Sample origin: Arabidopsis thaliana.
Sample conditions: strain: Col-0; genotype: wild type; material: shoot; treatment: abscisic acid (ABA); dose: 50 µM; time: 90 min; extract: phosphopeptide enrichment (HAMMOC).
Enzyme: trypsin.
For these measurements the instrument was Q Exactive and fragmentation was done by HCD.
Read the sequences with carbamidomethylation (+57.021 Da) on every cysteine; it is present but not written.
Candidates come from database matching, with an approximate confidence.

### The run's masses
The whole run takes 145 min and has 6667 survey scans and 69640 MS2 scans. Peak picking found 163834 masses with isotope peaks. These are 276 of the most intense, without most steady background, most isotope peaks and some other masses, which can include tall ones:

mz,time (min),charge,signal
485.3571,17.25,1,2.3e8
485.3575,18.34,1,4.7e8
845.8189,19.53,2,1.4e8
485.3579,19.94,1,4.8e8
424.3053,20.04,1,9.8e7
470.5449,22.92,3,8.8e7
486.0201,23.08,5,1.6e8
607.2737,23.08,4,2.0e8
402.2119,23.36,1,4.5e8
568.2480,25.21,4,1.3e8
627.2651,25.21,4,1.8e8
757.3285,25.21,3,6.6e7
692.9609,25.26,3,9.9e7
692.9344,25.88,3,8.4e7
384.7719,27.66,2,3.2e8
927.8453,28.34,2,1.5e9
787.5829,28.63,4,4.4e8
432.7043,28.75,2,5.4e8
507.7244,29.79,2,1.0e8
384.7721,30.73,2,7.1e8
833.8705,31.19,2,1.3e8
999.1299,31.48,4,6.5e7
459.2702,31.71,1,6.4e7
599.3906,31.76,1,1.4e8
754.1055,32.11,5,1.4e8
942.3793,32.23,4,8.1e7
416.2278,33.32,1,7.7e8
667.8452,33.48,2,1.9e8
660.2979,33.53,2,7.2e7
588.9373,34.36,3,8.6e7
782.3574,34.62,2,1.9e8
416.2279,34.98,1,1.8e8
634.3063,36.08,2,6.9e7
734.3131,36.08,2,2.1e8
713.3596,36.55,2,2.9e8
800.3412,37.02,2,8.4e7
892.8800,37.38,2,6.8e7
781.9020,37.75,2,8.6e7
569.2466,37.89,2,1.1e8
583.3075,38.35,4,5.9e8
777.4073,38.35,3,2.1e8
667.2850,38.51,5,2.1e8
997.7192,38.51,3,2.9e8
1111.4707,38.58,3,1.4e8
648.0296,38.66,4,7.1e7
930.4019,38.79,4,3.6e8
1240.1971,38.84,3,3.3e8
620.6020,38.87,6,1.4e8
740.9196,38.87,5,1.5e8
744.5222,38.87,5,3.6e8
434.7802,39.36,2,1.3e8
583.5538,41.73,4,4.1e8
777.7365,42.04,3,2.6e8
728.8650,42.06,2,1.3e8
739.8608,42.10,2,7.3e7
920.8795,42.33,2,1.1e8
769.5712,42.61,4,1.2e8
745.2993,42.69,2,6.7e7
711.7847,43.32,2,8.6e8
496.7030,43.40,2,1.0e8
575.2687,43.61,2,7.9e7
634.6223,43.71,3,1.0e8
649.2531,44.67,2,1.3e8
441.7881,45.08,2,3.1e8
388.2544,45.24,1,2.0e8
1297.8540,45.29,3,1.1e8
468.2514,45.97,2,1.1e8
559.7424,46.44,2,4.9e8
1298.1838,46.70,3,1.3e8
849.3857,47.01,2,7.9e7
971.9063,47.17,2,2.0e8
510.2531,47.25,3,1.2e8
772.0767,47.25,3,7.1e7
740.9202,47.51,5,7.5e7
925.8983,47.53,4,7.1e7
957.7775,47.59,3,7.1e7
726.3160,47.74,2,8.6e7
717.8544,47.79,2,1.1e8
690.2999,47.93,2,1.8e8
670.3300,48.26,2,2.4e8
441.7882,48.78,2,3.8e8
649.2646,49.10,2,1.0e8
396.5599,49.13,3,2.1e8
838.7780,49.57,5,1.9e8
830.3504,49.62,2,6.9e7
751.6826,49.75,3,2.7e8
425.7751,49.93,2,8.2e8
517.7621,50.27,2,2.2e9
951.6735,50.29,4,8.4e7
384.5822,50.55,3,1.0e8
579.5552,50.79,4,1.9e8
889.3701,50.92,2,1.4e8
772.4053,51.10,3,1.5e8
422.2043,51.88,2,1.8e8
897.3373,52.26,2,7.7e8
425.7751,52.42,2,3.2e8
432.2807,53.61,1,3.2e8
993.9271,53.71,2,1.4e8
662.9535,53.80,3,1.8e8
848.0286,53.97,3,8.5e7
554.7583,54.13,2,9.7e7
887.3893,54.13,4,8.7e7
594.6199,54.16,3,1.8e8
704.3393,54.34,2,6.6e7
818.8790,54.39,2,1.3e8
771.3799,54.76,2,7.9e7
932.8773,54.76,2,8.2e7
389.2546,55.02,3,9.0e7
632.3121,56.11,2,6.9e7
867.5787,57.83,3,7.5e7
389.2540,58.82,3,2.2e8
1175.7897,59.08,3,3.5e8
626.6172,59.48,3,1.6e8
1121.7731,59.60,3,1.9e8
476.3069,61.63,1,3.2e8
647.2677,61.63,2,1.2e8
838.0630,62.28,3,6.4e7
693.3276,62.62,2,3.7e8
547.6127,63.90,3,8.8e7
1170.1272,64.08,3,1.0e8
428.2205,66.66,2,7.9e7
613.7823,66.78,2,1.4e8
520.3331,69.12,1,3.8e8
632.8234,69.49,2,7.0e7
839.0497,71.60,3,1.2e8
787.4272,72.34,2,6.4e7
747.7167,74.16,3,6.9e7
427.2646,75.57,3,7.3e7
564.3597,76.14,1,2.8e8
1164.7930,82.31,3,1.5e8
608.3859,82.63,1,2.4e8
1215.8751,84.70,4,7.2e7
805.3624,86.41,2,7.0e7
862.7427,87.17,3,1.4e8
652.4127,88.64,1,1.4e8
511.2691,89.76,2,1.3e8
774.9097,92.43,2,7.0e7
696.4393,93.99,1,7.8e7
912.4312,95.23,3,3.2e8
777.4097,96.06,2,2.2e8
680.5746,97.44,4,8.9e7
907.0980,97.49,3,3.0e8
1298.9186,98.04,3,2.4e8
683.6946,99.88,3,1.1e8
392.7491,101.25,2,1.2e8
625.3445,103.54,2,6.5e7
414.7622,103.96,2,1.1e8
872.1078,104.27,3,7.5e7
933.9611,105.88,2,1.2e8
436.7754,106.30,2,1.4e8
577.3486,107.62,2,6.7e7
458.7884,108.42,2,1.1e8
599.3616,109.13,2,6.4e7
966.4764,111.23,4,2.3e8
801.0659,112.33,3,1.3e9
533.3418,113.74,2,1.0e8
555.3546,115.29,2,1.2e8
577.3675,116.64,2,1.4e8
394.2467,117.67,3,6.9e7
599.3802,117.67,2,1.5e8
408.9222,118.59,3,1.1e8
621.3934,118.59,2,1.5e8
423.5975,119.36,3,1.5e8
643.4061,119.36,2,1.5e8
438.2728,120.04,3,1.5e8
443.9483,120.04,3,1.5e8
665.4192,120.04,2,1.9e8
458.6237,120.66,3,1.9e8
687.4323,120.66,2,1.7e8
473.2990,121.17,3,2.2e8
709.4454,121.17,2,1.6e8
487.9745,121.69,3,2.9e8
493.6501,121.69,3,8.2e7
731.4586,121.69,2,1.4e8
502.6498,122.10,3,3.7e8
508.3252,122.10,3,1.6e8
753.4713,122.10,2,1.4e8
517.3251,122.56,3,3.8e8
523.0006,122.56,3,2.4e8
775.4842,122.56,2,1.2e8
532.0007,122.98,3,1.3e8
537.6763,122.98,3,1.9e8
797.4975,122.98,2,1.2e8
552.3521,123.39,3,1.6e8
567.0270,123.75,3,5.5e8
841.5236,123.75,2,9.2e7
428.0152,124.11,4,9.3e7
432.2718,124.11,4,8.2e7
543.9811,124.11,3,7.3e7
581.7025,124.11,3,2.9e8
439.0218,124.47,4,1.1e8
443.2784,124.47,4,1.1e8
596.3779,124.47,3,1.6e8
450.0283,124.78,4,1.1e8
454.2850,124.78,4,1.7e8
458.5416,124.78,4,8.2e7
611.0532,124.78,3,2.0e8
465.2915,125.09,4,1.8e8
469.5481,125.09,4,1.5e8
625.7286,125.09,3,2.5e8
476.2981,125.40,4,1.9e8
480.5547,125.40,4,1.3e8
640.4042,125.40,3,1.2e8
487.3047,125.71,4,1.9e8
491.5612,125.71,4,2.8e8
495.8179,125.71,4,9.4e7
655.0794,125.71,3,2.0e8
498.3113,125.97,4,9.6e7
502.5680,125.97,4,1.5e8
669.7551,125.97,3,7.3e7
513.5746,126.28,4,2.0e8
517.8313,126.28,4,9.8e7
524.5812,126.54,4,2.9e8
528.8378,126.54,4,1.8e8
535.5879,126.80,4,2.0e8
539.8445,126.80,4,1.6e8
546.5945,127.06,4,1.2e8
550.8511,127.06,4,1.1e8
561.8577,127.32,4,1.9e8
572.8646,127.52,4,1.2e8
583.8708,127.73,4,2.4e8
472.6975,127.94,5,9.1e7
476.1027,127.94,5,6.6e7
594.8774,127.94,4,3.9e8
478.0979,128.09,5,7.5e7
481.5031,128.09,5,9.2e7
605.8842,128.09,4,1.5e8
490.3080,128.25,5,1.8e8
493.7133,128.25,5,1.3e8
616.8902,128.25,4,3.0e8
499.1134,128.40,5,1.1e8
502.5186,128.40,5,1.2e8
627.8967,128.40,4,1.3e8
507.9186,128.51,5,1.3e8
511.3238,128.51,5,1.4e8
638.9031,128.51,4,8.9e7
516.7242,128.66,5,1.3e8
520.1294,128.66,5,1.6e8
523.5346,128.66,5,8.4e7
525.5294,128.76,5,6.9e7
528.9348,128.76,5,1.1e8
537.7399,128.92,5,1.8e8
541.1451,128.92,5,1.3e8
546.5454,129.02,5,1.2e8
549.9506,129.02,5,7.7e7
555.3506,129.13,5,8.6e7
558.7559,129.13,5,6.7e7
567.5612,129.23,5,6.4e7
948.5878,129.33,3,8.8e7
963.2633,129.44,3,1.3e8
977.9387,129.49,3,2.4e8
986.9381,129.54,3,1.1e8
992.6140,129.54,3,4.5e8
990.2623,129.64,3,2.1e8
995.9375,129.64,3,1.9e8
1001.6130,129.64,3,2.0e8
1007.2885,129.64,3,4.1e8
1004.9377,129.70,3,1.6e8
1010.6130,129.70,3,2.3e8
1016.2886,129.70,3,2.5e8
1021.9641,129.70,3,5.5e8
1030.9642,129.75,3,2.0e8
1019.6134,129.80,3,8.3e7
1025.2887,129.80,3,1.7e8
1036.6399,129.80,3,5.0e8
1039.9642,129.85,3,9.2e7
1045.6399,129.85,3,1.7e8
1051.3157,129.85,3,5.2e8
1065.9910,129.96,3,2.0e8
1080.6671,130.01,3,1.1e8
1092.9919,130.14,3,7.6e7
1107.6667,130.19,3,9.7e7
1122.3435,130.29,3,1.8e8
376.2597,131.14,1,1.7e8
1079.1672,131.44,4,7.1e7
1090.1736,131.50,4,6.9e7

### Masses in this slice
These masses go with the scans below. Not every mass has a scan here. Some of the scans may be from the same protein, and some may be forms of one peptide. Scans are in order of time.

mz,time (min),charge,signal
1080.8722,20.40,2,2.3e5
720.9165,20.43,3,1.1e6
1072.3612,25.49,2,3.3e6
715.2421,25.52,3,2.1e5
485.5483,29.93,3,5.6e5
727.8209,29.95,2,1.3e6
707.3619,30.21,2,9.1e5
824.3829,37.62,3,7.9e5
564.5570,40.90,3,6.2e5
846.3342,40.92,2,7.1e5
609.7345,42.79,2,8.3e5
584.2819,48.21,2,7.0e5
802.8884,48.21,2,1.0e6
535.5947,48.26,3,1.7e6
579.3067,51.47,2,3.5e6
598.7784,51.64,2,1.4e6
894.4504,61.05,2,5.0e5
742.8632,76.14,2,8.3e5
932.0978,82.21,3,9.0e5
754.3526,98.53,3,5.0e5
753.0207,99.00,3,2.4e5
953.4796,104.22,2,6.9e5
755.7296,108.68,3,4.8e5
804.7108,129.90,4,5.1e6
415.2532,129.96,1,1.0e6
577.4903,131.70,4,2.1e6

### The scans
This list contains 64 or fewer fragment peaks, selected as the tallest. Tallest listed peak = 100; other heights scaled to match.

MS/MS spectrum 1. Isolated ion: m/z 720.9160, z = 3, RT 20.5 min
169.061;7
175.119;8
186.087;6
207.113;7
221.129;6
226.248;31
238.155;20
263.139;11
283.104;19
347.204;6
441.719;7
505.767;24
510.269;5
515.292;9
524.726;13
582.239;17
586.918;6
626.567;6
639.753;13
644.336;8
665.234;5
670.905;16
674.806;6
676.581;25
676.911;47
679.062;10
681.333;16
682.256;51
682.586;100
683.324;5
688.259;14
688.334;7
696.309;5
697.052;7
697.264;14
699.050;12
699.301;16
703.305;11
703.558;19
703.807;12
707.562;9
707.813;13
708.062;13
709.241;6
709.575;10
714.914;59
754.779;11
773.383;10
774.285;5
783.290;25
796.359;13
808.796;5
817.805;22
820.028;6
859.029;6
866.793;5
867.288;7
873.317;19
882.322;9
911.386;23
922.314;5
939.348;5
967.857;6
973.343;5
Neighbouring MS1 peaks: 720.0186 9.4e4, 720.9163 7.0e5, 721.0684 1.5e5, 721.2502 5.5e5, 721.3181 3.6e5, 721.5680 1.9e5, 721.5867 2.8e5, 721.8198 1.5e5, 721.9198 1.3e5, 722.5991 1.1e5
Fragment matches:
y1 175.119
y3 347.204
y4 510.269
y6 681.333
y7 796.359
y8 911.386
y9++ 524.726
y10++ 582.239
y11++ 639.753
y12++ 697.264
y13++ 754.779
y14++ 783.290
y15++ 866.793
b2 186.087
y14-H2O++ 774.285
y15-H3PO4++ 817.805
y16-H3PO4++ 882.322
y16-H2O++ 922.314
y17-H3PO4++ 939.348
y18-H3PO4++ 967.857
b2-NH3 169.061
b3-NH3 283.104
parent-H3PO4+++ 688.259
parent-H2O+++ 714.914
y15++ isotope 867.288
Assignment: QGNES(ph)GDDDDHDDGNYTAR
Confidence: 0.99
From: Alcohol dehydrogenase transcription factor Myb/SANT-like family protein (At2g44730, O80512)

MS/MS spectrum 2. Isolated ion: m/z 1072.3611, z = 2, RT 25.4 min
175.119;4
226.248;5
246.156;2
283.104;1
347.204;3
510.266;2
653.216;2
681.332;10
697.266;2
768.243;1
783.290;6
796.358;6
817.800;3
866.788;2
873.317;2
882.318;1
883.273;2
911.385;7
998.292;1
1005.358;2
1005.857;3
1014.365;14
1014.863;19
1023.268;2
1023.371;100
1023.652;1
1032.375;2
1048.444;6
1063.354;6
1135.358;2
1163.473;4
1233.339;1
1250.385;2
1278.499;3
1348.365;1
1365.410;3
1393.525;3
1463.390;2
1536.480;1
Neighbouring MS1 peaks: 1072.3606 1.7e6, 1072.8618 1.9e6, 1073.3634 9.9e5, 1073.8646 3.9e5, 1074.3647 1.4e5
Against scan 1, this peptide measures about 17.02 Da lighter. Recurring here: that scan's y3, y4, y6, y7, y8, y12++, y14++ and y15++.
Fragment matches:
y1 175.119
y2 246.156
y3 347.204
y4 510.266
y6 681.332
y7 796.358
y8 911.385
y9 1048.444
y10 1163.473
y11 1278.499
y12 1393.525
y12++ 697.266
y14++ 783.290
y15++ 866.788
b3 283.104
b11 1233.339
b12 1348.365
b13 1463.390
y15-H3PO4++ 817.800
y16-H3PO4++ 882.318
b7-H3PO4 653.216
b8-H3PO4 768.243
b9-H3PO4 883.273
b10-H3PO4 998.292
b11-H3PO4 1135.358
b12-H3PO4 1250.385
b13-H3PO4 1365.410
b15-H3PO4 1536.480
parent-H3PO4++ 1023.371
parent-H2O++ 1063.354
Assignment: (pyro)-QGNES(ph)GDDDDHDDGNYTAR
Confidence: 0.99
From: Alcohol dehydrogenase transcription factor Myb/SANT-like family protein (At2g44730, O80512)

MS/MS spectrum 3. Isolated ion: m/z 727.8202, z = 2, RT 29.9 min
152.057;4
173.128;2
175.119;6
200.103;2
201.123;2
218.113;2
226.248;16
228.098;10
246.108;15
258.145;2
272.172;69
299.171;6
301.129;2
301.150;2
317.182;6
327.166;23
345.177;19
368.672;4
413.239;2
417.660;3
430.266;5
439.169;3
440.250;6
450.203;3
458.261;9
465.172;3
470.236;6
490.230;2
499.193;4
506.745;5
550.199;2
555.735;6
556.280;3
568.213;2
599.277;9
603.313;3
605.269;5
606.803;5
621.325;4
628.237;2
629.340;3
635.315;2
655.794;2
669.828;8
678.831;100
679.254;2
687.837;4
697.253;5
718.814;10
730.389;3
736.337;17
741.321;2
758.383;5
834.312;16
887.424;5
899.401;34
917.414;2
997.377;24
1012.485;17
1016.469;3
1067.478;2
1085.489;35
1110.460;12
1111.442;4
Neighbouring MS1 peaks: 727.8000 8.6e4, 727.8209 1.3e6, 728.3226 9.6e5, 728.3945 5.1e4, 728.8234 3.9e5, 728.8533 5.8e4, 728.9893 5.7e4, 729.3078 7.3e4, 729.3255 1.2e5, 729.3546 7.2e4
Fragment matches:
y1 175.119
y2 272.172
y3 439.169
y4 568.213
y5 697.253
y6 834.312
y6++ 417.660
y7 997.377
y7++ 499.193
y8 1110.460
y8++ 555.735
y9++ 605.269
y10++ 655.794
b3 246.108
b4 345.177
b5 458.261
b6 621.325
b7 758.383
b8 887.424
b9 1016.469
y4-H3PO4 470.236
y4-H2O 550.199
y5-H3PO4 599.277
y6-H3PO4 736.337
y6-H3PO4++ 368.672
y7-H3PO4 899.401
y7-H3PO4++ 450.203
y8-H3PO4 1012.485
y8-H3PO4++ 506.745
y9-H3PO4++ 556.280
y10-H3PO4++ 606.803
y11-H3PO4++ 635.315
b3-H2O 228.098
b4-H2O 327.166
b5-H2O 440.250
b6-H2O 603.313
b10-H3PO4 1085.489
a3 218.113
a4 317.182
a5 430.266
a7 730.389
parent-H3PO4++ 678.831
parent-H2O++ 718.814
int. TV-CO 173.128
int. TV 201.123
int. GTV 258.145
int. YH 301.129
Assignment: SGTVIYHEES(ph)PR
Confidence: 0.99
From: Nuclear pore complex protein GP210 (GB210, F4KHD8)

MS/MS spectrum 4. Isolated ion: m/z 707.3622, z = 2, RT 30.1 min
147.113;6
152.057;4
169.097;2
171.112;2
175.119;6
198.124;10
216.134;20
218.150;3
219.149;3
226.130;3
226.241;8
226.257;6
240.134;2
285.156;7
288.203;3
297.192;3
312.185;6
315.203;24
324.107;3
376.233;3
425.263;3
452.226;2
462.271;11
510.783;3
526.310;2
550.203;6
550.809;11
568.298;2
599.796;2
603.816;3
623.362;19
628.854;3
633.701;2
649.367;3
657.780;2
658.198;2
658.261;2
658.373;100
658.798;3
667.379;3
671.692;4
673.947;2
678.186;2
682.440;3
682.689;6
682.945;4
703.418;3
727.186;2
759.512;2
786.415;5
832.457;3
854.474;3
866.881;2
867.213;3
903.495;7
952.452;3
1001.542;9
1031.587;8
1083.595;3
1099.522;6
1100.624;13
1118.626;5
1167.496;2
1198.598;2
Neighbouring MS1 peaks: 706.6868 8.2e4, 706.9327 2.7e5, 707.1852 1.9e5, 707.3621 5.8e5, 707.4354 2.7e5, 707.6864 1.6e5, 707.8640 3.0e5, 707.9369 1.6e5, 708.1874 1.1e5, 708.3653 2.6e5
Fragment matches:
y1 147.113
y2 218.150
y3 315.203
y4 462.271
y6 703.418
y7 832.457
y8 903.495
y9 1031.587
y10 1198.598
y10++ 599.796
b2 216.134
b8 952.452
b9 1099.522
y3-H2O 297.192
y10-H3PO4++ 550.809
b2-H2O 198.124
b3-H3PO4 285.156
b8-H3PO4 854.474
b9-H3PO4 1001.542
parent-H3PO4++ 658.373
int. PA 169.097
Assignment: SKS(ph)KAEQIFPAK
Confidence: 0.99
From: Epimerase family protein SDR39U1 homolog, chloroplastic (GC1, Q9SJU9)

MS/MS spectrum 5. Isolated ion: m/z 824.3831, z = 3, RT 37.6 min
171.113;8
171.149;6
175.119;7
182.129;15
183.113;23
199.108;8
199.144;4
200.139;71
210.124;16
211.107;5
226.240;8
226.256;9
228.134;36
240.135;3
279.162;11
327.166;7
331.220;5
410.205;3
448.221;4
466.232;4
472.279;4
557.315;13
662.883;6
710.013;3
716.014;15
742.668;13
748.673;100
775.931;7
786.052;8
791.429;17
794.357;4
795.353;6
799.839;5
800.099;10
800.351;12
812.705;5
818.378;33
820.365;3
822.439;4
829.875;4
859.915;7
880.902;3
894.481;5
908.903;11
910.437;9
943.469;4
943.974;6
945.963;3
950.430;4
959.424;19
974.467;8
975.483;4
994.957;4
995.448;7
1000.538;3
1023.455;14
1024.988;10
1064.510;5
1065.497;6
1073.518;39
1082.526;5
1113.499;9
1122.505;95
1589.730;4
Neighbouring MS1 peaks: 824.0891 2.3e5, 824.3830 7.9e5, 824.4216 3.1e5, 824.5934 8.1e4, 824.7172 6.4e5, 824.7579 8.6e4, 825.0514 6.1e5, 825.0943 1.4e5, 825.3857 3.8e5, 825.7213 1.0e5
Fragment matches:
y1 175.119
y2 331.220
y4 557.315
y4++ 279.162
y6 795.353
y14++ 794.357
y15++ 829.875
y17++ 908.903
y18++ 959.424
y20++ 1023.455
y22++ 1122.505
y22+++ 748.673
b2 228.134
y17-H3PO4++ 859.915
y18-H3PO4++ 910.437
y18-H2O++ 950.430
y19-H3PO4++ 945.963
y20-H3PO4++ 974.467
y21-H3PO4++ 1024.988
y22-H3PO4++ 1073.518
y22-H2O++ 1113.499
b2-H2O 210.124
b2-NH3 211.107
b5-NH3 466.232
a2 200.139
parent-H2O+++ 818.378
int. PT-CO 171.113
int. PT 199.108
int. PTGA 327.166
Assignment: QVPTGATGTATYSGNAAQGT(ph)PERR
Confidence: 0.90
From: Nuclear pore complex protein GP210 (GB210, F4KHD8)

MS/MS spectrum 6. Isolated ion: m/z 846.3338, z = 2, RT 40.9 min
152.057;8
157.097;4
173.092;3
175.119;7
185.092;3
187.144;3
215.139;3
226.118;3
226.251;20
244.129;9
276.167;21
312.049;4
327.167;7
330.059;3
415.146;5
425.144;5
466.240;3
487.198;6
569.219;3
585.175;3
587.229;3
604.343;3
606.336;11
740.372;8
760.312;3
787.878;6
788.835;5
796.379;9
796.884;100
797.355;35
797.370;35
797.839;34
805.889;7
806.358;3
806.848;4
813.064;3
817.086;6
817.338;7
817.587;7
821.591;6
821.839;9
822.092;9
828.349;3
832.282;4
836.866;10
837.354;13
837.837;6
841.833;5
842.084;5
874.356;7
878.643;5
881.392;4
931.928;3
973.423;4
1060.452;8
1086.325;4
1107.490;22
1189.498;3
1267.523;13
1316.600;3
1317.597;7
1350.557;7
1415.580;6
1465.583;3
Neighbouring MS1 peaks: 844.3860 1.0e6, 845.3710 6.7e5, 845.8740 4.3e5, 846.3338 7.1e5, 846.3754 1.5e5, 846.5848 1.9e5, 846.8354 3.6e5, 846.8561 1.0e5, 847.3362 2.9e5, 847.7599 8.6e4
Fragment matches:
y1 175.119
y6 606.336
y8 881.392
y10 1107.490
y11 1267.523
b2 244.129
b3 425.144
b4 585.175
b8 1086.325
y12-H3PO4 1350.557
y13-H3PO4 1465.583
b2-H2O 226.118
b3-H3PO4 327.167
b4-H3PO4 487.198
Assignment: KDT(ph)CPECDGAGFVR
Confidence: 0.99
From: Transmembrane protein (AN1_LOCUS21006, A0A654FXJ4)

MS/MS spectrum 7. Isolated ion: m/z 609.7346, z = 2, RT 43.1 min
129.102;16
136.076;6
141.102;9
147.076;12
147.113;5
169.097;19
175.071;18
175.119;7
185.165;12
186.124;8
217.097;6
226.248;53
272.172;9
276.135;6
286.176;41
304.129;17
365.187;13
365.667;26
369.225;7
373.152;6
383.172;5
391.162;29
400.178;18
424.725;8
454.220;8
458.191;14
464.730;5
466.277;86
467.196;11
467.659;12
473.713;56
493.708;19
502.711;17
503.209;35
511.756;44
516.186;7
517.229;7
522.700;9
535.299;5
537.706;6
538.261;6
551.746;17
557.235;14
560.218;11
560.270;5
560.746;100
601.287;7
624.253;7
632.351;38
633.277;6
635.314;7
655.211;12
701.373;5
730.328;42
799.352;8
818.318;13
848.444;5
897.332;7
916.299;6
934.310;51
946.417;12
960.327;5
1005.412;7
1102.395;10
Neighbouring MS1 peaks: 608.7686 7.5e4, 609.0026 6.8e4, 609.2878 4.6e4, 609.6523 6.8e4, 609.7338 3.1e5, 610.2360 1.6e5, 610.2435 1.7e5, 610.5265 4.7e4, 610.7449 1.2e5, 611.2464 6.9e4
Fragment matches:
y1 175.119
y2 272.172
y3 369.225
y4 466.277
y5 633.277
y6 730.328
y6++ 365.667
y7 897.332
y8++ 522.700
b2 175.071
y5-H3PO4 535.299
y6-H3PO4 632.351
y7-H3PO4 799.352
y7-H3PO4++ 400.178
y8-H3PO4 946.417
y8-H3PO4++ 473.713
y9-H3PO4++ 517.229
b3-H2O 304.129
b4-H3PO4 391.162
b6-H3PO4 655.211
a2 147.076
parent-H3PO4++ 560.746
Assignment: SSFS(ph)PS(ph)PPPR
Confidence: 0.99
From: ATSIK (At3g08760, A0A384KX76)

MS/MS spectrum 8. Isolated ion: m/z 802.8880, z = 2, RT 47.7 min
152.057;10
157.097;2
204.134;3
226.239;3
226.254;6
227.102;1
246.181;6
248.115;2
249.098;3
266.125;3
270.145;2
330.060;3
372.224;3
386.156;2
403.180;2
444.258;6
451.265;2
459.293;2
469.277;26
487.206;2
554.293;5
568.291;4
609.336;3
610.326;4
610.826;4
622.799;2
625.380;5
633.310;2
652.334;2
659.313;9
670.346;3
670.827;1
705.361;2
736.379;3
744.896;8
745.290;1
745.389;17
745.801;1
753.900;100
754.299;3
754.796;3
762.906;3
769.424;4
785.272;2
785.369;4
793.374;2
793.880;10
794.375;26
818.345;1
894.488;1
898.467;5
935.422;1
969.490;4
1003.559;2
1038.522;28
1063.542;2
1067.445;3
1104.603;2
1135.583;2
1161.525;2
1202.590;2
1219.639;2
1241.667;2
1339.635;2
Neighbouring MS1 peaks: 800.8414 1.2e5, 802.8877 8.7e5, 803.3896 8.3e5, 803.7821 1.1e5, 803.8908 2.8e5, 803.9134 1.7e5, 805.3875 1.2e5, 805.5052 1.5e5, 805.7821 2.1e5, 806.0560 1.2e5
Fragment matches:
y2 204.134
y4 372.224
y5 469.277
y9 935.422
y11 1161.525
b4 444.258
b6 670.346
b7 769.424
b8 898.467
b9 969.490
y7-H3PO4 609.336
y8-H2O 818.345
y11-H3PO4 1063.542
b6-H2O 652.334
b10-H3PO4 1038.522
b11-H3PO4 1135.583
b11-H3PO4++ 568.291
parent-H3PO4++ 753.900
parent-H2O++ 793.880
parent-NH3++ 794.375
int. PE 227.102
Assignment: RSSLPEVEAS(ph)PPAGK
Confidence: 0.99
From: Dynein light chain (AT9943_LOCUS15736, A0A7G2EYE7)

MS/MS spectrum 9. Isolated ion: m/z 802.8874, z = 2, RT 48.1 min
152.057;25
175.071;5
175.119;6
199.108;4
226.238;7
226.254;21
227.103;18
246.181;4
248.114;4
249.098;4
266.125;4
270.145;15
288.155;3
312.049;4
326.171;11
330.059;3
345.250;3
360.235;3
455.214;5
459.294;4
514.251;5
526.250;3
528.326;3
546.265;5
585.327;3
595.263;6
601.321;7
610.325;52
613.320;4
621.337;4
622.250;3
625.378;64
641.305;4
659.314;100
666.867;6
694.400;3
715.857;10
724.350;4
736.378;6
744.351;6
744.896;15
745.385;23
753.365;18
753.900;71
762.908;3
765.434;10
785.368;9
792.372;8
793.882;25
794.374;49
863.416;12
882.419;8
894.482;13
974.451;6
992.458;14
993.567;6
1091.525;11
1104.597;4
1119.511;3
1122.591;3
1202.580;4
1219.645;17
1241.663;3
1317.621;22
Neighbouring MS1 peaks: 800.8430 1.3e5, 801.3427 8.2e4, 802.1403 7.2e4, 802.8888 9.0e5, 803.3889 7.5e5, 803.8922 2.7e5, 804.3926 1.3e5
Fragment matches:
y1 175.119
y3 360.235
y5 528.326
y6 625.378
y7 792.372
y8 863.416
y9 992.458
y10 1091.525
y10++ 546.265
y12 1317.621
y12++ 659.314
y13++ 715.857
b2 175.071
b3 288.155
b5 514.251
b6 613.320
y7-H3PO4 694.400
y8-H3PO4 765.434
y9-H3PO4 894.482
y9-H2O 974.451
y11-H3PO4 1122.591
y12-H3PO4 1219.645
y12-H3PO4++ 610.325
y13-H3PO4++ 666.867
b3-H2O 270.145
b7-H2O 724.350
b9-H3PO4 882.419
a6 585.327
parent-H3PO4++ 753.900
parent-H2O++ 793.882
parent-NH3++ 794.374
int. PE-CO 199.108
int. PE 227.103
int. PEV 326.171
int. PEVE 455.214
int. PEVEA 526.250
Assignment: SSLPEVEAS(ph)PPAGKR
Confidence: 0.99
From: Dynein light chain (AT9943_LOCUS15736, A0A7G2EYE7)

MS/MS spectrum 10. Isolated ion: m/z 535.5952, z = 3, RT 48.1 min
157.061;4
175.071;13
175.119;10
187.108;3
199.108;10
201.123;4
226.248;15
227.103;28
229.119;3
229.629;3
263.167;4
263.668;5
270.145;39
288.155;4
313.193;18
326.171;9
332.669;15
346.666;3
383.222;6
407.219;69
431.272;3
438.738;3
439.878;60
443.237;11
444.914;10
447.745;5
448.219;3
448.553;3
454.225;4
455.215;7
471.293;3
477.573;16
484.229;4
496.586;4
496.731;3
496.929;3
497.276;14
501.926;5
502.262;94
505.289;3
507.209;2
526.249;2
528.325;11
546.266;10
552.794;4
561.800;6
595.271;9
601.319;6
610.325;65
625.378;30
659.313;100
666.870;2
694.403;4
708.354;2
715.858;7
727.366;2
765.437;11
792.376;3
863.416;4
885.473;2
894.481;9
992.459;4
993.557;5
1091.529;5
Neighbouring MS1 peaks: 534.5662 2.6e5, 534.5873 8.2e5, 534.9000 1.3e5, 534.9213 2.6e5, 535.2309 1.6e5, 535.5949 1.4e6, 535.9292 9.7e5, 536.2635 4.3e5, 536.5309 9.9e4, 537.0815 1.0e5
Same neutral mass as scan 9, at another charge and at about the same time. Shared peaks include scan 9's y6, y7, y8, y9, y10, y10++, y12++ and y13++.
Fragment matches:
y1 175.119
y4 431.272
y5 528.325
y6 625.378
y6++ 313.193
y7 792.376
y8 863.416
y9 992.459
y9++ 496.731
y10 1091.529
y10++ 546.266
y12++ 659.313
y12+++ 439.878
y13++ 715.858
y13+++ 477.573
b2 175.071
b3 288.155
y7-H3PO4 694.403
y8-H3PO4 765.437
y8-H3PO4++ 383.222
y9-H3PO4 894.481
y9-H3PO4++ 447.745
y10-H3PO4++ 497.276
y11-H3PO4++ 561.800
y12-H3PO4++ 610.325
y13-H3PO4++ 666.870
b2-H2O 157.061
b3-H2O 270.145
int. PE-CO 199.108
int. SL 201.123
int. PE 227.103
int. EV 229.119
int. PEV 326.171
int. PEVE 455.215
int. PEVEA 526.249
Assignment: SSLPEVEAS(ph)PPAGKR
Confidence: 0.99
From: Dynein light chain (AT9943_LOCUS15736, A0A7G2EYE7)

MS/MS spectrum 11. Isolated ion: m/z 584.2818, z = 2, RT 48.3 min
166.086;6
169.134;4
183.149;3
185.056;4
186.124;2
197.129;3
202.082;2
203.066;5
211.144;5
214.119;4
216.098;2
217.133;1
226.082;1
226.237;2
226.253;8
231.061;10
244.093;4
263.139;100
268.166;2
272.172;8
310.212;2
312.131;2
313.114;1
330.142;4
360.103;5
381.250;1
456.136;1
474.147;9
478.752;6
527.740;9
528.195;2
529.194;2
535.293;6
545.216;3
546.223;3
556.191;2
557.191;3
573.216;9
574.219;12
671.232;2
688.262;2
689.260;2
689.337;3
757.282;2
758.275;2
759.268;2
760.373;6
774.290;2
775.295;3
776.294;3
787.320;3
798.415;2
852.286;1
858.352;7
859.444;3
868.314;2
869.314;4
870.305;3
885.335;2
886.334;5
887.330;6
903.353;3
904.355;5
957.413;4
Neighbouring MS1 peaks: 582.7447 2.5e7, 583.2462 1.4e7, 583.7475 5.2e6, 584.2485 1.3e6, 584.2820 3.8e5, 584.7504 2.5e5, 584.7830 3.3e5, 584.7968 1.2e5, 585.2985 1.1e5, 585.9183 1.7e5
Fragment matches:
y2 272.172
y6 787.320
y7 858.352
y8 957.413
y9++ 527.740
b2 211.144
b3 310.212
b4 381.250
y6-H3PO4 689.337
y7-H3PO4 760.373
y8-H3PO4 859.444
y9-H3PO4++ 478.752
b8-H3PO4 798.415
a2 183.149
parent-H3PO4++ 535.293
Assignment: LPVAGQYS(ph)PR
Confidence: 0.99
From: 6-phosphogluconate dehydrogenase, decarboxylating 3, chloroplastic (PGD3, Q9FFR3)

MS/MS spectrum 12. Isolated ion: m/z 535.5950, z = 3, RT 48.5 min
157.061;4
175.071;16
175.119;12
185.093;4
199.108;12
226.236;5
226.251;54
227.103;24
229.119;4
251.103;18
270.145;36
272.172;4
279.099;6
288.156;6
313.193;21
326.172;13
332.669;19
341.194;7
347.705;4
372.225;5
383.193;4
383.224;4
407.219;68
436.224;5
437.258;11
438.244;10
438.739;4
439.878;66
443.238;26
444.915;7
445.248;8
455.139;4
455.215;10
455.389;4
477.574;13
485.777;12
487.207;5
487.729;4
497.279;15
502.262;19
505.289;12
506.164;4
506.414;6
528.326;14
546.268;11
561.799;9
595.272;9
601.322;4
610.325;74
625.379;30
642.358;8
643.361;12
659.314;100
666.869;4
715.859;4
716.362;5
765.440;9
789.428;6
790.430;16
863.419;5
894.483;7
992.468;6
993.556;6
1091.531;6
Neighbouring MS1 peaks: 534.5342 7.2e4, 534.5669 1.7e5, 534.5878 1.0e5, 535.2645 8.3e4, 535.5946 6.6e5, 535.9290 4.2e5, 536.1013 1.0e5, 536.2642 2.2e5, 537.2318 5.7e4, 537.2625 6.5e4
Same precursor as scan 10 and at about the same time. Recurring here: scan 10's y6++, y8, y10, y10++, y12++, y12+++, y13++ and y13+++.
Fragment matches:
y1 175.119
y5 528.326
y6 625.379
y6++ 313.193
y8 863.419
y10 1091.531
y10++ 546.268
y12++ 659.314
y12+++ 439.878
y13++ 715.859
y13+++ 477.574
b2 175.071
b3 288.156
y7-H3PO4++ 347.705
y8-H3PO4 765.440
y8-H3PO4++ 383.224
y9-H3PO4 894.483
y9-H2O++ 487.729
y10-H3PO4 993.556
y10-H3PO4++ 497.279
y11-H3PO4++ 561.799
y12-H3PO4++ 610.325
y13-H3PO4++ 666.869
b2-H2O 157.061
b3-H2O 270.145
int. PE-CO 199.108
int. PE 227.103
int. EV 229.119
int. PEV 326.172
int. PEVE 455.215
y13++ isotope 716.362
Assignment: SSLPEVEAS(ph)PPAGKR
Confidence: 0.99
From: Dynein light chain (AT9943_LOCUS15736, A0A7G2EYE7)

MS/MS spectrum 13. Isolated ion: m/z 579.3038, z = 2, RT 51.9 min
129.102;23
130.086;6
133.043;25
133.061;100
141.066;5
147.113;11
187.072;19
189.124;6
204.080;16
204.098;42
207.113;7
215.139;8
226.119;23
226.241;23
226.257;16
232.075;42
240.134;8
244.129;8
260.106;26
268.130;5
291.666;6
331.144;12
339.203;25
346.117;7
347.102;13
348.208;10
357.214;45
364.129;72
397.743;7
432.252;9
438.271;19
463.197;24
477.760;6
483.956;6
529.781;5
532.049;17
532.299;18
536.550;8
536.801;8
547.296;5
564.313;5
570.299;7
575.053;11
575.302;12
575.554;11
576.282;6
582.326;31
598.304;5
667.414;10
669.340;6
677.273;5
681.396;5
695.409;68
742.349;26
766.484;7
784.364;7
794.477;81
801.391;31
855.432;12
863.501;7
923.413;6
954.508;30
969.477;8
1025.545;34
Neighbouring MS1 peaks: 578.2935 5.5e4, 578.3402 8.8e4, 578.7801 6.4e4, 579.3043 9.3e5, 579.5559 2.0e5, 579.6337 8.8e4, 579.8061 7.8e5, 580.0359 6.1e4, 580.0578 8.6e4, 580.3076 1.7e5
Fragment matches:
y1 133.061
y2 204.098
y3 364.129
y4 463.197
y5 576.282
y7 801.391
b2 244.129
b3 357.214
b5 582.326
b5++ 291.666
b6 695.409
b6++ 348.208
b7 794.477
b7++ 397.743
b8 954.508
b8++ 477.760
b9 1025.545
y2-NH3 187.072
y3-H2O 346.117
y3-NH3 347.102
y7-NH3 784.364
b2-H2O 226.119
b3-H2O 339.203
b5-H2O 564.313
a6 667.414
a7 766.484
parent-H2O++ 570.299
int. CA-CO 204.080
int. CA 232.075
int. VC 260.106
int. VCA 331.144
int. PQIV 438.271
int. PQIVC 598.304
int. PQIVCA 669.340
imm(C(cam)) 133.043
Assignment: KDLPQIVCAN
Confidence: 0.99
From: Transmembrane protein (AN1_LOCUS21006, A0A654FXJ4)

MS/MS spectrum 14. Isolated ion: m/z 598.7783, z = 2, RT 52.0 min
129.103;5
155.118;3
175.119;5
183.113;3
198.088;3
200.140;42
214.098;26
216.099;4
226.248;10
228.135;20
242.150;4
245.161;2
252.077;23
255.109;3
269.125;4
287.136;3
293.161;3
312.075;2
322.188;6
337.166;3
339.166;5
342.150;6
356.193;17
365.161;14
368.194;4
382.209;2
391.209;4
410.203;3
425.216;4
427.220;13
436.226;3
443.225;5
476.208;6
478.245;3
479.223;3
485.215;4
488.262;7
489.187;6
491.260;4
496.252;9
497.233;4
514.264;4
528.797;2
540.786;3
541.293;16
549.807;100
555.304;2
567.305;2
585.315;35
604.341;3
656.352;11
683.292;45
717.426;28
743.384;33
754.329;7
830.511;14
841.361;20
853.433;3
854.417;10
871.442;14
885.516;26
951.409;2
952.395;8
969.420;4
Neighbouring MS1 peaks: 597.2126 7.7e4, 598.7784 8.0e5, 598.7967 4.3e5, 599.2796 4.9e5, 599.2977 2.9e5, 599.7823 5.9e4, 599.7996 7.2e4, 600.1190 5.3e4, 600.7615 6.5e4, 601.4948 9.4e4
Fragment matches:
y1 175.119
y2 322.188
y3 489.187
y5 683.292
y5++ 342.150
y6 754.329
y7 841.361
y8 969.420
y8++ 485.215
b2 228.135
b3 356.193
b4 443.225
b5 514.264
y3-H3PO4 391.209
y4-H3PO4 488.262
y5-H3PO4 585.315
y5-H3PO4++ 293.161
y6-H3PO4 656.352
y7-H3PO4 743.384
y8-H3PO4 871.442
y8-H2O 951.409
y8-NH3 952.395
y8-H3PO4++ 436.226
y8-H2O++ 476.208
b3-NH3 339.166
b4-H2O 425.216
b5-H2O 496.252
b5-NH3 497.233
a2 200.140
int. QS-H2O 198.088
int. QS 216.099
int. LQ 242.150
int. QSA-H2O 269.125
int. QSA 287.136
Assignment: NLQSAPPS(ph)FR
Confidence: 0.99
From: ATSIK (At3g08760, A0A384KX76)

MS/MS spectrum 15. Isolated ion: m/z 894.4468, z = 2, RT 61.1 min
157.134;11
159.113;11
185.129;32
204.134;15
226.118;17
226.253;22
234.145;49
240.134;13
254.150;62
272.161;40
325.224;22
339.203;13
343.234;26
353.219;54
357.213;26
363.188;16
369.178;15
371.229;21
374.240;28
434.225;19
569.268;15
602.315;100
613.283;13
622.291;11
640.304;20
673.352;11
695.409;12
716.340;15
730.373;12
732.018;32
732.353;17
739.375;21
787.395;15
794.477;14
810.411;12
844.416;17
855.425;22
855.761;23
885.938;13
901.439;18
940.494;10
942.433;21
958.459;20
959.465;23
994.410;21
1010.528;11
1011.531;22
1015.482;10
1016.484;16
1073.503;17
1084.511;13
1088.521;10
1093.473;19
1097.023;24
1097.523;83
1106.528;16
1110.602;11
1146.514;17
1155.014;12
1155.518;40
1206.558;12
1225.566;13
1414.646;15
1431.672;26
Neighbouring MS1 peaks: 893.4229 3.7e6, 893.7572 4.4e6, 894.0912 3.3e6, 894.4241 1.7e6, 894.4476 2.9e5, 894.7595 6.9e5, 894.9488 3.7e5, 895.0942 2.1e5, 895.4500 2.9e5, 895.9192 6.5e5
Against scan 13, this peptide measures about 630.29 Da heavier. The peaks in common include that scan's b3, b6 and b7. Moved by the same mass: scan 13's y3 to 994.410 (y9 here), y4 to 1093.473 (y10 here), y5 to 1206.558 (y11 here), y7 to 1431.672 (y13 here).
Fragment matches:
y2 204.134
y4 374.240
y9 994.410
y10 1093.473
y11 1206.558
y13 1431.672
y13++ 716.340
b3 357.213
b6 695.409
b7 794.477
b12 1414.646
b2-H2O 226.118
b3-H2O 339.203
parent-NH3++ 885.938
Assignment: KDLPQIVCANCN(deam)GLGK
Confidence: 0.80
Other contenders: anything else (0.20)
From: Transmembrane protein (AN1_LOCUS21006, A0A654FXJ4), if the peptide is right

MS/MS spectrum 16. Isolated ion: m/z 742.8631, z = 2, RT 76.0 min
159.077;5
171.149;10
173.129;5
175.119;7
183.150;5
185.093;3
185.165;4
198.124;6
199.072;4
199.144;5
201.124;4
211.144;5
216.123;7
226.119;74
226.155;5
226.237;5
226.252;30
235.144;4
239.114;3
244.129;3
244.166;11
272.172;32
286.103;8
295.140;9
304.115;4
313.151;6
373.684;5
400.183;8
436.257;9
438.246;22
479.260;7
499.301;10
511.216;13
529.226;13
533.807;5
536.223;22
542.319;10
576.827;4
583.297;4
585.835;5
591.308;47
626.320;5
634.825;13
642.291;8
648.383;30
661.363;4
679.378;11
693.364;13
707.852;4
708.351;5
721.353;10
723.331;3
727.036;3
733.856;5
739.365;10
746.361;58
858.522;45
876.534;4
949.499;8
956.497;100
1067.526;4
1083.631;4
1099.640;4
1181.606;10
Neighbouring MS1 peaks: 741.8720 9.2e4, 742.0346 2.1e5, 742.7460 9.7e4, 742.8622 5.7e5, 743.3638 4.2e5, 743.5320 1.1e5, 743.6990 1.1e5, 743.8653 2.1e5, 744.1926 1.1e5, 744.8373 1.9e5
Fragment matches:
y1 175.119
y2 272.172
y4 536.223
y6 746.361
y6++ 373.684
y8 956.497
y10 1181.606
y10++ 591.308
y11++ 634.825
b3 304.115
b5 529.226
b7 739.365
b9 949.499
y4-H3PO4 438.246
y6-H3PO4 648.383
y8-H3PO4 858.522
y9-NH3 1067.526
y10-H3PO4 1083.631
y10-H3PO4++ 542.319
y11-H3PO4++ 585.835
b2-H2O 199.072
b3-H2O 286.103
b5-H2O 511.216
b7-H2O 721.353
parent-H2O++ 733.856
int. PL-CO 183.150
int. SP 185.093
int. PQ-CO 198.124
int. PL 211.144
int. PQ 226.119
int. SPQ-H2O 295.140
int. SPQ 313.151
int. SSPQ 400.183
int. PQPL 436.257
Assignment: ESSPQPLPLPS(ph)PR
Confidence: 0.99
From: ATSIK (At3g08760, A0A384KX76)

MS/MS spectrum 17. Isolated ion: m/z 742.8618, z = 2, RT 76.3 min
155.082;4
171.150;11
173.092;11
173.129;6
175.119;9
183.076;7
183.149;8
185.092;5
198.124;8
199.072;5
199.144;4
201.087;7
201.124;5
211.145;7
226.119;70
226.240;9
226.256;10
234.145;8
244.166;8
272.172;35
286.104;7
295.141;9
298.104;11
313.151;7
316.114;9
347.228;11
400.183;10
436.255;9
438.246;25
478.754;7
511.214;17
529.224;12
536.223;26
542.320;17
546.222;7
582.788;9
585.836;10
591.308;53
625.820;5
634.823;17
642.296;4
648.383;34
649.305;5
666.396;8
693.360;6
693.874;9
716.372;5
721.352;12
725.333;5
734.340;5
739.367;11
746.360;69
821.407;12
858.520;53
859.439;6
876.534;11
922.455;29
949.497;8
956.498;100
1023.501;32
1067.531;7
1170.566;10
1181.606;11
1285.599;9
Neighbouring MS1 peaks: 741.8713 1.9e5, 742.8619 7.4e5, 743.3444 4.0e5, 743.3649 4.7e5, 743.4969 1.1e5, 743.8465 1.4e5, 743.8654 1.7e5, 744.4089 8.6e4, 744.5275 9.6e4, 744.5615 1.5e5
Same precursor as scan 16 and at about the same time. The peaks in common include scan 16's y1, y2, y4, y6, y8, y10, y10++ and y11++.
Fragment matches:
y1 175.119
y2 272.172
y4 536.223
y5 649.305
y6 746.360
y7 859.439
y8 956.498
y8++ 478.754
y10 1181.606
y10++ 591.308
y11++ 634.823
b5 529.224
b7 739.367
b9 949.497
y4-H3PO4 438.246
y6-H3PO4 648.383
y8-H3PO4 858.520
y9-NH3 1067.531
y10-H3PO4++ 542.320
y10-NH3++ 582.788
y11-H3PO4++ 585.836
y11-H2O++ 625.820
b2-H2O 199.072
b3-H2O 286.104
b5-H2O 511.214
b7-H2O 721.352
parent-H3PO4++ 693.874
parent-NH3++ 734.340
int. PL-CO 183.149
int. SP 185.092
int. PQ-CO 198.124
int. PL 211.145
int. PQ 226.119
int. SPQ-H2O 295.141
int. SPQ 313.151
int. SSPQ 400.183
int. PQPL 436.255
Assignment: ESSPQPLPLPS(ph)PR
Confidence: 0.99
From: ATSIK (At3g08760, A0A384KX76)

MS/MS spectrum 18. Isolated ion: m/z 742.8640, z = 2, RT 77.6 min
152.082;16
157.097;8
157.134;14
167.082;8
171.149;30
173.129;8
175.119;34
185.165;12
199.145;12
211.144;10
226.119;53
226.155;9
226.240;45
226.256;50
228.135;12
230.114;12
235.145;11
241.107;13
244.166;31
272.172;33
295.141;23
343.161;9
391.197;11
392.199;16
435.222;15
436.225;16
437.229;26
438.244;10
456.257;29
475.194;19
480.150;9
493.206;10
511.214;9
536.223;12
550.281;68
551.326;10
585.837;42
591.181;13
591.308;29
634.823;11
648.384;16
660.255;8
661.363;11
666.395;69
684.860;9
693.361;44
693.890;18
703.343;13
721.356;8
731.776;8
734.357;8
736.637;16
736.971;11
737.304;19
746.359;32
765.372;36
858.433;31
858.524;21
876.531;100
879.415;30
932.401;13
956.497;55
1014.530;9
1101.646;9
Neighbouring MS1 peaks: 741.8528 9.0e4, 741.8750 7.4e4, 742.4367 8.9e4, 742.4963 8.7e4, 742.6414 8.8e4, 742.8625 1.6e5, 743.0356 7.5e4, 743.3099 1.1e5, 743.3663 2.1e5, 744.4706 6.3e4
The same precursor as scan 16, but 2 min later. A modification may sit on another residue here, which would move the fragments between the two sites. Shared peaks include scan 16's y1, y2 and y11++.
Fragment matches:
y1 175.119
y2 272.172
y4 456.257
y6 666.395
y8 876.531
y10 1101.646
y10++ 551.326
y11++ 634.823
y4-H2O 438.244
y6-H2O 648.384
y8-H2O 858.524
y11-H3PO4++ 585.837
b5-H3PO4 511.214
b5-H2O 591.181
b7-H3PO4 721.356
int. SS(ph)PQ 480.150
Assignment: ESS(ph)PQPLPLPSPR
Confidence: 0.55
Other contenders: ESSPQPLPLPS(ph)PR (0.40)
From: ATSIK (At3g08760, A0A384KX76)

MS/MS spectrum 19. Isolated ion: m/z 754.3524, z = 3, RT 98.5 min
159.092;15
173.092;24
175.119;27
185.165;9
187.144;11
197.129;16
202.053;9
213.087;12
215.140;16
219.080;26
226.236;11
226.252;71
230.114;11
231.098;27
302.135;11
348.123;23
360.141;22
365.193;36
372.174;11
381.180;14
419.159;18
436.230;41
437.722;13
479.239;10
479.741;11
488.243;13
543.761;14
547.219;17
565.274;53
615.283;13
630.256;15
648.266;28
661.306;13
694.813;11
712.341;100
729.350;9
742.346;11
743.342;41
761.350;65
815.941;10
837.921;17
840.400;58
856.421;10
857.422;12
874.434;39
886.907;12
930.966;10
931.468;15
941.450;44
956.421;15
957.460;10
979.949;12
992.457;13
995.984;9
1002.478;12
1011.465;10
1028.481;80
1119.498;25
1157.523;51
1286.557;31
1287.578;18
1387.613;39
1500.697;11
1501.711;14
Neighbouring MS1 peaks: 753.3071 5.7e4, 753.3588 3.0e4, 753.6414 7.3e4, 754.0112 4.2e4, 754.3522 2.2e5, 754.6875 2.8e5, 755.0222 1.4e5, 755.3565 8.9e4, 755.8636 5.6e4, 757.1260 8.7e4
Fragment matches:
y1 175.119
y2 365.193
y3 436.230
y4 565.274
y5 712.341
y6 840.400
y7 941.450
y8 1028.481
y9 1157.523
y10 1286.557
y11 1387.613
y12 1500.697
y16++ 957.460
b2 219.080
b3 348.123
b4 419.159
b5 547.219
b6 648.266
b7 761.350
b8 874.434
y12-NH3++ 742.346
b6-H2O 630.256
b7-H2O 743.342
b8-H2O 856.421
int. TI-CO 187.144
int. TI-H2O 197.129
int. TE-H2O 213.087
int. TI 215.140
int. QT 230.114
int. TE 231.098
int. TEE 360.141
imm(W) 159.092
y12 isotope 1501.711
Assignment: AM(ox)EAQTIITEESTQFEAW(kyn)R
Confidence: 0.90
From: Glutamyl-tRNA reductase 1, chloroplastic (HEMA1, P42804)

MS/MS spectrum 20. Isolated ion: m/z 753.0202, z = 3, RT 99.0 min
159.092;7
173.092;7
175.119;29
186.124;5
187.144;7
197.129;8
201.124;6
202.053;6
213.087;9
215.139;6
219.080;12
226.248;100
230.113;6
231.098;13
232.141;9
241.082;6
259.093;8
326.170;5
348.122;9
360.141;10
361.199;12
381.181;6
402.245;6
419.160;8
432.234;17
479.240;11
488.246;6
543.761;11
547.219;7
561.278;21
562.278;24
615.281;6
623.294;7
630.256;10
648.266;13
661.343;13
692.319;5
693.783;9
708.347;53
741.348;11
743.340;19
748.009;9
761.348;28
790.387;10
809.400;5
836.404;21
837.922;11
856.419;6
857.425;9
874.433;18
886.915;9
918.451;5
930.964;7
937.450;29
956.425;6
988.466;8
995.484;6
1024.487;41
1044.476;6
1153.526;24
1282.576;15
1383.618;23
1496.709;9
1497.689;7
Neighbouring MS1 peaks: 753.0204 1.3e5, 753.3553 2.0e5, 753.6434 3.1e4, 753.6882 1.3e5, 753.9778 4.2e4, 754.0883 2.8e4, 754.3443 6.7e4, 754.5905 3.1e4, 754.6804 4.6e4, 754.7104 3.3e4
Compared with scan 19, the neutral mass is about 4.00 Da lighter. The peaks in common include scan 19's b2, b3, b4, b5, b6, b7, b8 and y1. Moved by the same mass: that scan's y2 to 361.199, y3 to 432.234, y4 to 561.278, y5 to 708.347, y6 to 836.404.
Fragment matches:
y1 175.119
y2 361.199
y3 432.234
y4 561.278
y5 708.347
y6 836.404
y7 937.450
y8 1024.487
y9 1153.526
y10 1282.576
y11 1383.618
y11++ 692.319
y12 1496.709
b2 219.080
b3 348.122
b4 419.160
b5 547.219
b6 648.266
b7 761.348
b8 874.433
b6-H2O 630.256
b7-H2O 743.340
b8-H2O 856.419
int. TI-CO 187.144
int. TI-H2O 197.129
int. TE-H2O 213.087
int. TI 215.139
int. QT 230.113
int. TE 231.098
int. EE-H2O 241.082
int. EE 259.093
int. TEE 360.141
imm(W) 159.092
Assignment: AM(ox)EAQTIITEESTQFEAWR
Confidence: 0.99
From: Glutamyl-tRNA reductase 1, chloroplastic (HEMA1, P42804)

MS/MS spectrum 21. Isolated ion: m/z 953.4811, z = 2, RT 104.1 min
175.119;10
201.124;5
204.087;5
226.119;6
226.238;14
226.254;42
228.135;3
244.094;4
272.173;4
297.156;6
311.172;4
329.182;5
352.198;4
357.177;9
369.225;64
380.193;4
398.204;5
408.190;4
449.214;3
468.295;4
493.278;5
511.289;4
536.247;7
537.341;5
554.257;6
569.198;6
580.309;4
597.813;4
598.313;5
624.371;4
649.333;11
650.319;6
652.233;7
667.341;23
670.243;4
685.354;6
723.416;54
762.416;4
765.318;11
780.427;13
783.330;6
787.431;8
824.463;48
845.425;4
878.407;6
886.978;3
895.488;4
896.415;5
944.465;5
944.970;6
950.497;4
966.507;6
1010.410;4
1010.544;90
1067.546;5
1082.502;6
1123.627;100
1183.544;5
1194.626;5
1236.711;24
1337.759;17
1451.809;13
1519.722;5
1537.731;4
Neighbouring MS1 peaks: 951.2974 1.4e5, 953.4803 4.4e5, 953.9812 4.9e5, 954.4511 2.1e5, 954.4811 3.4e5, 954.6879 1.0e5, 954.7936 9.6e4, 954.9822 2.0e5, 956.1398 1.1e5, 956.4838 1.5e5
Fragment matches:
y1 175.119
y2 272.173
y3 369.225
y4 468.295
y7 723.416
y8 824.463
y9 1010.544
y10 1123.627
y11 1236.711
y12 1337.759
y13 1451.809
b5 569.198
b6 670.243
b7 783.330
b8 896.415
b9 1082.502
b10 1183.544
b14 1537.731
y3-NH3 352.198
b3-H3PO4 244.094
b4-H3PO4 357.177
b6-H2O 652.233
b7-H3PO4 685.354
b7-H2O 765.318
b8-H2O 878.407
b14-H2O 1519.722
parent-H2O++ 944.465
parent-NH3++ 944.970
int. LN 228.135
int. LNT-H2O 311.172
int. LNT 329.182
Assignment: SSS(ph)LNTIIWTPASVPPR
Confidence: 0.45
Other contenders: S(ph)SSLNTIIWTPASVPPR (0.30); SS(ph)SLNTIIWTPASVPPR (0.25)
From: ATSIK (At3g08760, A0A384KX76)

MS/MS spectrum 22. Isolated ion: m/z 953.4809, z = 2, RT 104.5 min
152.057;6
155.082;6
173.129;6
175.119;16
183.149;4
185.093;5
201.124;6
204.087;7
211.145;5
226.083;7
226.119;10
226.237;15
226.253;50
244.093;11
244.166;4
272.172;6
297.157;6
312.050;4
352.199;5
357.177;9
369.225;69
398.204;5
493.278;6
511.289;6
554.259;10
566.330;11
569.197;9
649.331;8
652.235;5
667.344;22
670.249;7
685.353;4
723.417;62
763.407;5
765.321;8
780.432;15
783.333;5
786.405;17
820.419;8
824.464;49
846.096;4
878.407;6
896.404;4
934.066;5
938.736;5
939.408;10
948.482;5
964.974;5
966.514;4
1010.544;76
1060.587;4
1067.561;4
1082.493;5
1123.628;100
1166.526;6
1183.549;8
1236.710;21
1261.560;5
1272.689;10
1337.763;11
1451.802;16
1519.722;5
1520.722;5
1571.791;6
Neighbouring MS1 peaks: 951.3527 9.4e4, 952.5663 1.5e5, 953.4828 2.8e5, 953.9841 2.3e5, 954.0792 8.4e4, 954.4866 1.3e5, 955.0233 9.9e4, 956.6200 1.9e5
Fragment matches:
y1 175.119
y2 272.172
y3 369.225
y7 723.417
y8 824.464
y9 1010.544
y10 1123.628
y11 1236.710
y12 1337.763
y13 1451.802
b5 569.197
b6 670.249
b7 783.333
b9 1082.493
b10 1183.549
y3-NH3 352.199
b3-H3PO4 244.093
b4-H3PO4 357.177
b6-H2O 652.235
b7-H3PO4 685.353
b7-H2O 765.321
b8-H2O 878.407
b14-H2O 1519.722
b14-H2O isotope 1520.722
Assignment: SSS(ph)LNTIIWTPASVPPR
Confidence: 0.40
Other contenders: SS(ph)SLNTIIWTPASVPPR (0.35); S(ph)SSLNTIIWTPASVPPR (0.25)
From: ATSIK (At3g08760, A0A384KX76)

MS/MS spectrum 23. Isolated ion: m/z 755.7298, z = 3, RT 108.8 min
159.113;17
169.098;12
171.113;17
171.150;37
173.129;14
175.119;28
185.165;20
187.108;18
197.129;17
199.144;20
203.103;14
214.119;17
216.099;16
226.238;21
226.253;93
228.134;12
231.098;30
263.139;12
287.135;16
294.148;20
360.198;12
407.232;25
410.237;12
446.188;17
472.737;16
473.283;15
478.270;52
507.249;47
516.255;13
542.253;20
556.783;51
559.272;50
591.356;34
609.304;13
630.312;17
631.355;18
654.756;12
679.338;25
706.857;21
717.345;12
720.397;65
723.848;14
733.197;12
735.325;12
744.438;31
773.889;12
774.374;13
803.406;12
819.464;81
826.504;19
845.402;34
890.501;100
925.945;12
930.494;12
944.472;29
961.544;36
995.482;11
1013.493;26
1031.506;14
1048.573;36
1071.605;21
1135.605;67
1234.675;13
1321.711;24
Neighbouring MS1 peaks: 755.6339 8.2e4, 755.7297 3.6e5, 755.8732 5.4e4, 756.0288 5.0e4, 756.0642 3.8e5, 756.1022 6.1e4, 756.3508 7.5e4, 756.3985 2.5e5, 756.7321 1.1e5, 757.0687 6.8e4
Fragment matches:
y2 294.148
y3 407.232
y4 478.270
y5 591.356
y6 720.397
y7 819.464
y7++ 410.237
y8 890.501
y9 961.544
y10 1048.573
y11 1135.605
y12 1234.675
y13 1321.711
b2 231.098
b4 446.188
b5 559.272
b6 630.312
b7 717.345
b8 774.374
b9 845.402
b10 944.472
b11 1031.506
y8-CH4SO 826.504
y11-CH4SO 1071.605
b5-NH3 542.253
b11-H2O 1013.493
a2 203.103
int. VS-CO 159.113
int. VS-H2O 169.098
int. AV 171.113
int. VS 187.108
int. TN 216.099
int. NI 228.134
int. ASGA 287.135
Assignment: TETNIASGAVSVSSAAVELALM(ox)K
Confidence: 0.99
From: Glutamyl-tRNA reductase 1, chloroplastic (HEMA1, P42804)

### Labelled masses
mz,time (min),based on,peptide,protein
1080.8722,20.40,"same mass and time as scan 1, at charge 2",QGNES(ph)GDDDDHDDGNYTAR,Alcohol dehydrogenase transcription factor Myb/SANT-like family protein (O80512)
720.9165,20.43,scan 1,QGNES(ph)GDDDDHDDGNYTAR,Alcohol dehydrogenase transcription factor Myb/SANT-like family protein (O80512)
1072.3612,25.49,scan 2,(pyro)-QGNES(ph)GDDDDHDDGNYTAR,Alcohol dehydrogenase transcription factor Myb/SANT-like family protein (O80512)
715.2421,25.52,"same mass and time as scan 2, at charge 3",(pyro)-QGNES(ph)GDDDDHDDGNYTAR,Alcohol dehydrogenase transcription factor Myb/SANT-like family protein (O80512)
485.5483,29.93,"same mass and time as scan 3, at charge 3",SGTVIYHEES(ph)PR,GB210
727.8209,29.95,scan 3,SGTVIYHEES(ph)PR,GB210
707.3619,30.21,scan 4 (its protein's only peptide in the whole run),SKS(ph)KAEQIFPAK,GC1 (rests on one peptide)
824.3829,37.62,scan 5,QVPTGATGTATYSGNAAQGT(ph)PERR,GB210
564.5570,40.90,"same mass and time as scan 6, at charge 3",KDT(ph)CPECDGAGFVR,Transmembrane protein (A0A654FXJ4)
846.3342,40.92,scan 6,KDT(ph)CPECDGAGFVR,Transmembrane protein (A0A654FXJ4)
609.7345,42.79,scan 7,SSFS(ph)PS(ph)PPPR,ATSIK (A0A384KX76)
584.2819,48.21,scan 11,LPVAGQYS(ph)PR,PGD3
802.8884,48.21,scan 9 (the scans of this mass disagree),SSLPEVEAS(ph)PPAGKR,Dynein light chain (A0A7G2EYE7)
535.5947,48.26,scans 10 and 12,SSLPEVEAS(ph)PPAGKR,Dynein light chain (A0A7G2EYE7)
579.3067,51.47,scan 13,KDLPQIVCAN,Transmembrane protein (A0A654FXJ4)
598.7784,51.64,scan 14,NLQSAPPS(ph)FR,ATSIK (A0A384KX76)
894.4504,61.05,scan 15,KDLPQIVCANCN(deam)GLGK (uncertain),"Transmembrane protein (A0A654FXJ4), if the peptide is right"
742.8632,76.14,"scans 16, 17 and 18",ESSPQPLPLPS(ph)PR,ATSIK (A0A384KX76)
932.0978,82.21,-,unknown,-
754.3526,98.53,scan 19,AM(ox)EAQTIITEESTQFEAW(kyn)R,HEMA1
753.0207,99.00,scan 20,AM(ox)EAQTIITEESTQFEAWR,HEMA1
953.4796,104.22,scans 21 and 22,SSS(ph)LNTIIWTPASVPPR (site uncertain),ATSIK (A0A384KX76)
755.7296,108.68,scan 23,TETNIASGAVSVSSAAVELALM(ox)K,HEMA1
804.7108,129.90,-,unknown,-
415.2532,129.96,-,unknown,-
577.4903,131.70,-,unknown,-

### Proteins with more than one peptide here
- Scans 3 and 5: 2 peptides of Nuclear pore complex protein GP210 (GB210, F4KHD8). These scans cover residues 1855-1890 of its 1923 residues.
- Scans 6 and 13: 2 peptides of Transmembrane protein (AN1_LOCUS21006, A0A654FXJ4). These scans cover residues 81-94 and 107-116 of its 129 residues. Scan 15 may belong here too.
- Scans 7, 14, 16, 17, 18, 21 and 22: 4 peptides of ATSIK (At3g08760, A0A384KX76). These scans cover residues 42-51, 110-122 and 481-507 of its 557 residues.
- Scans 8, 9, 10 and 12: 2 peptides of Dynein light chain (AT9943_LOCUS15736, A0A7G2EYE7). These scans cover residues 31-46 of its 170 residues.
- Scans 19, 20 and 23: 2 peptides of Glutamyl-tRNA reductase 1, chloroplastic (HEMA1, P42804). These scans cover residues 248-270 and 419-437 of its 543 residues.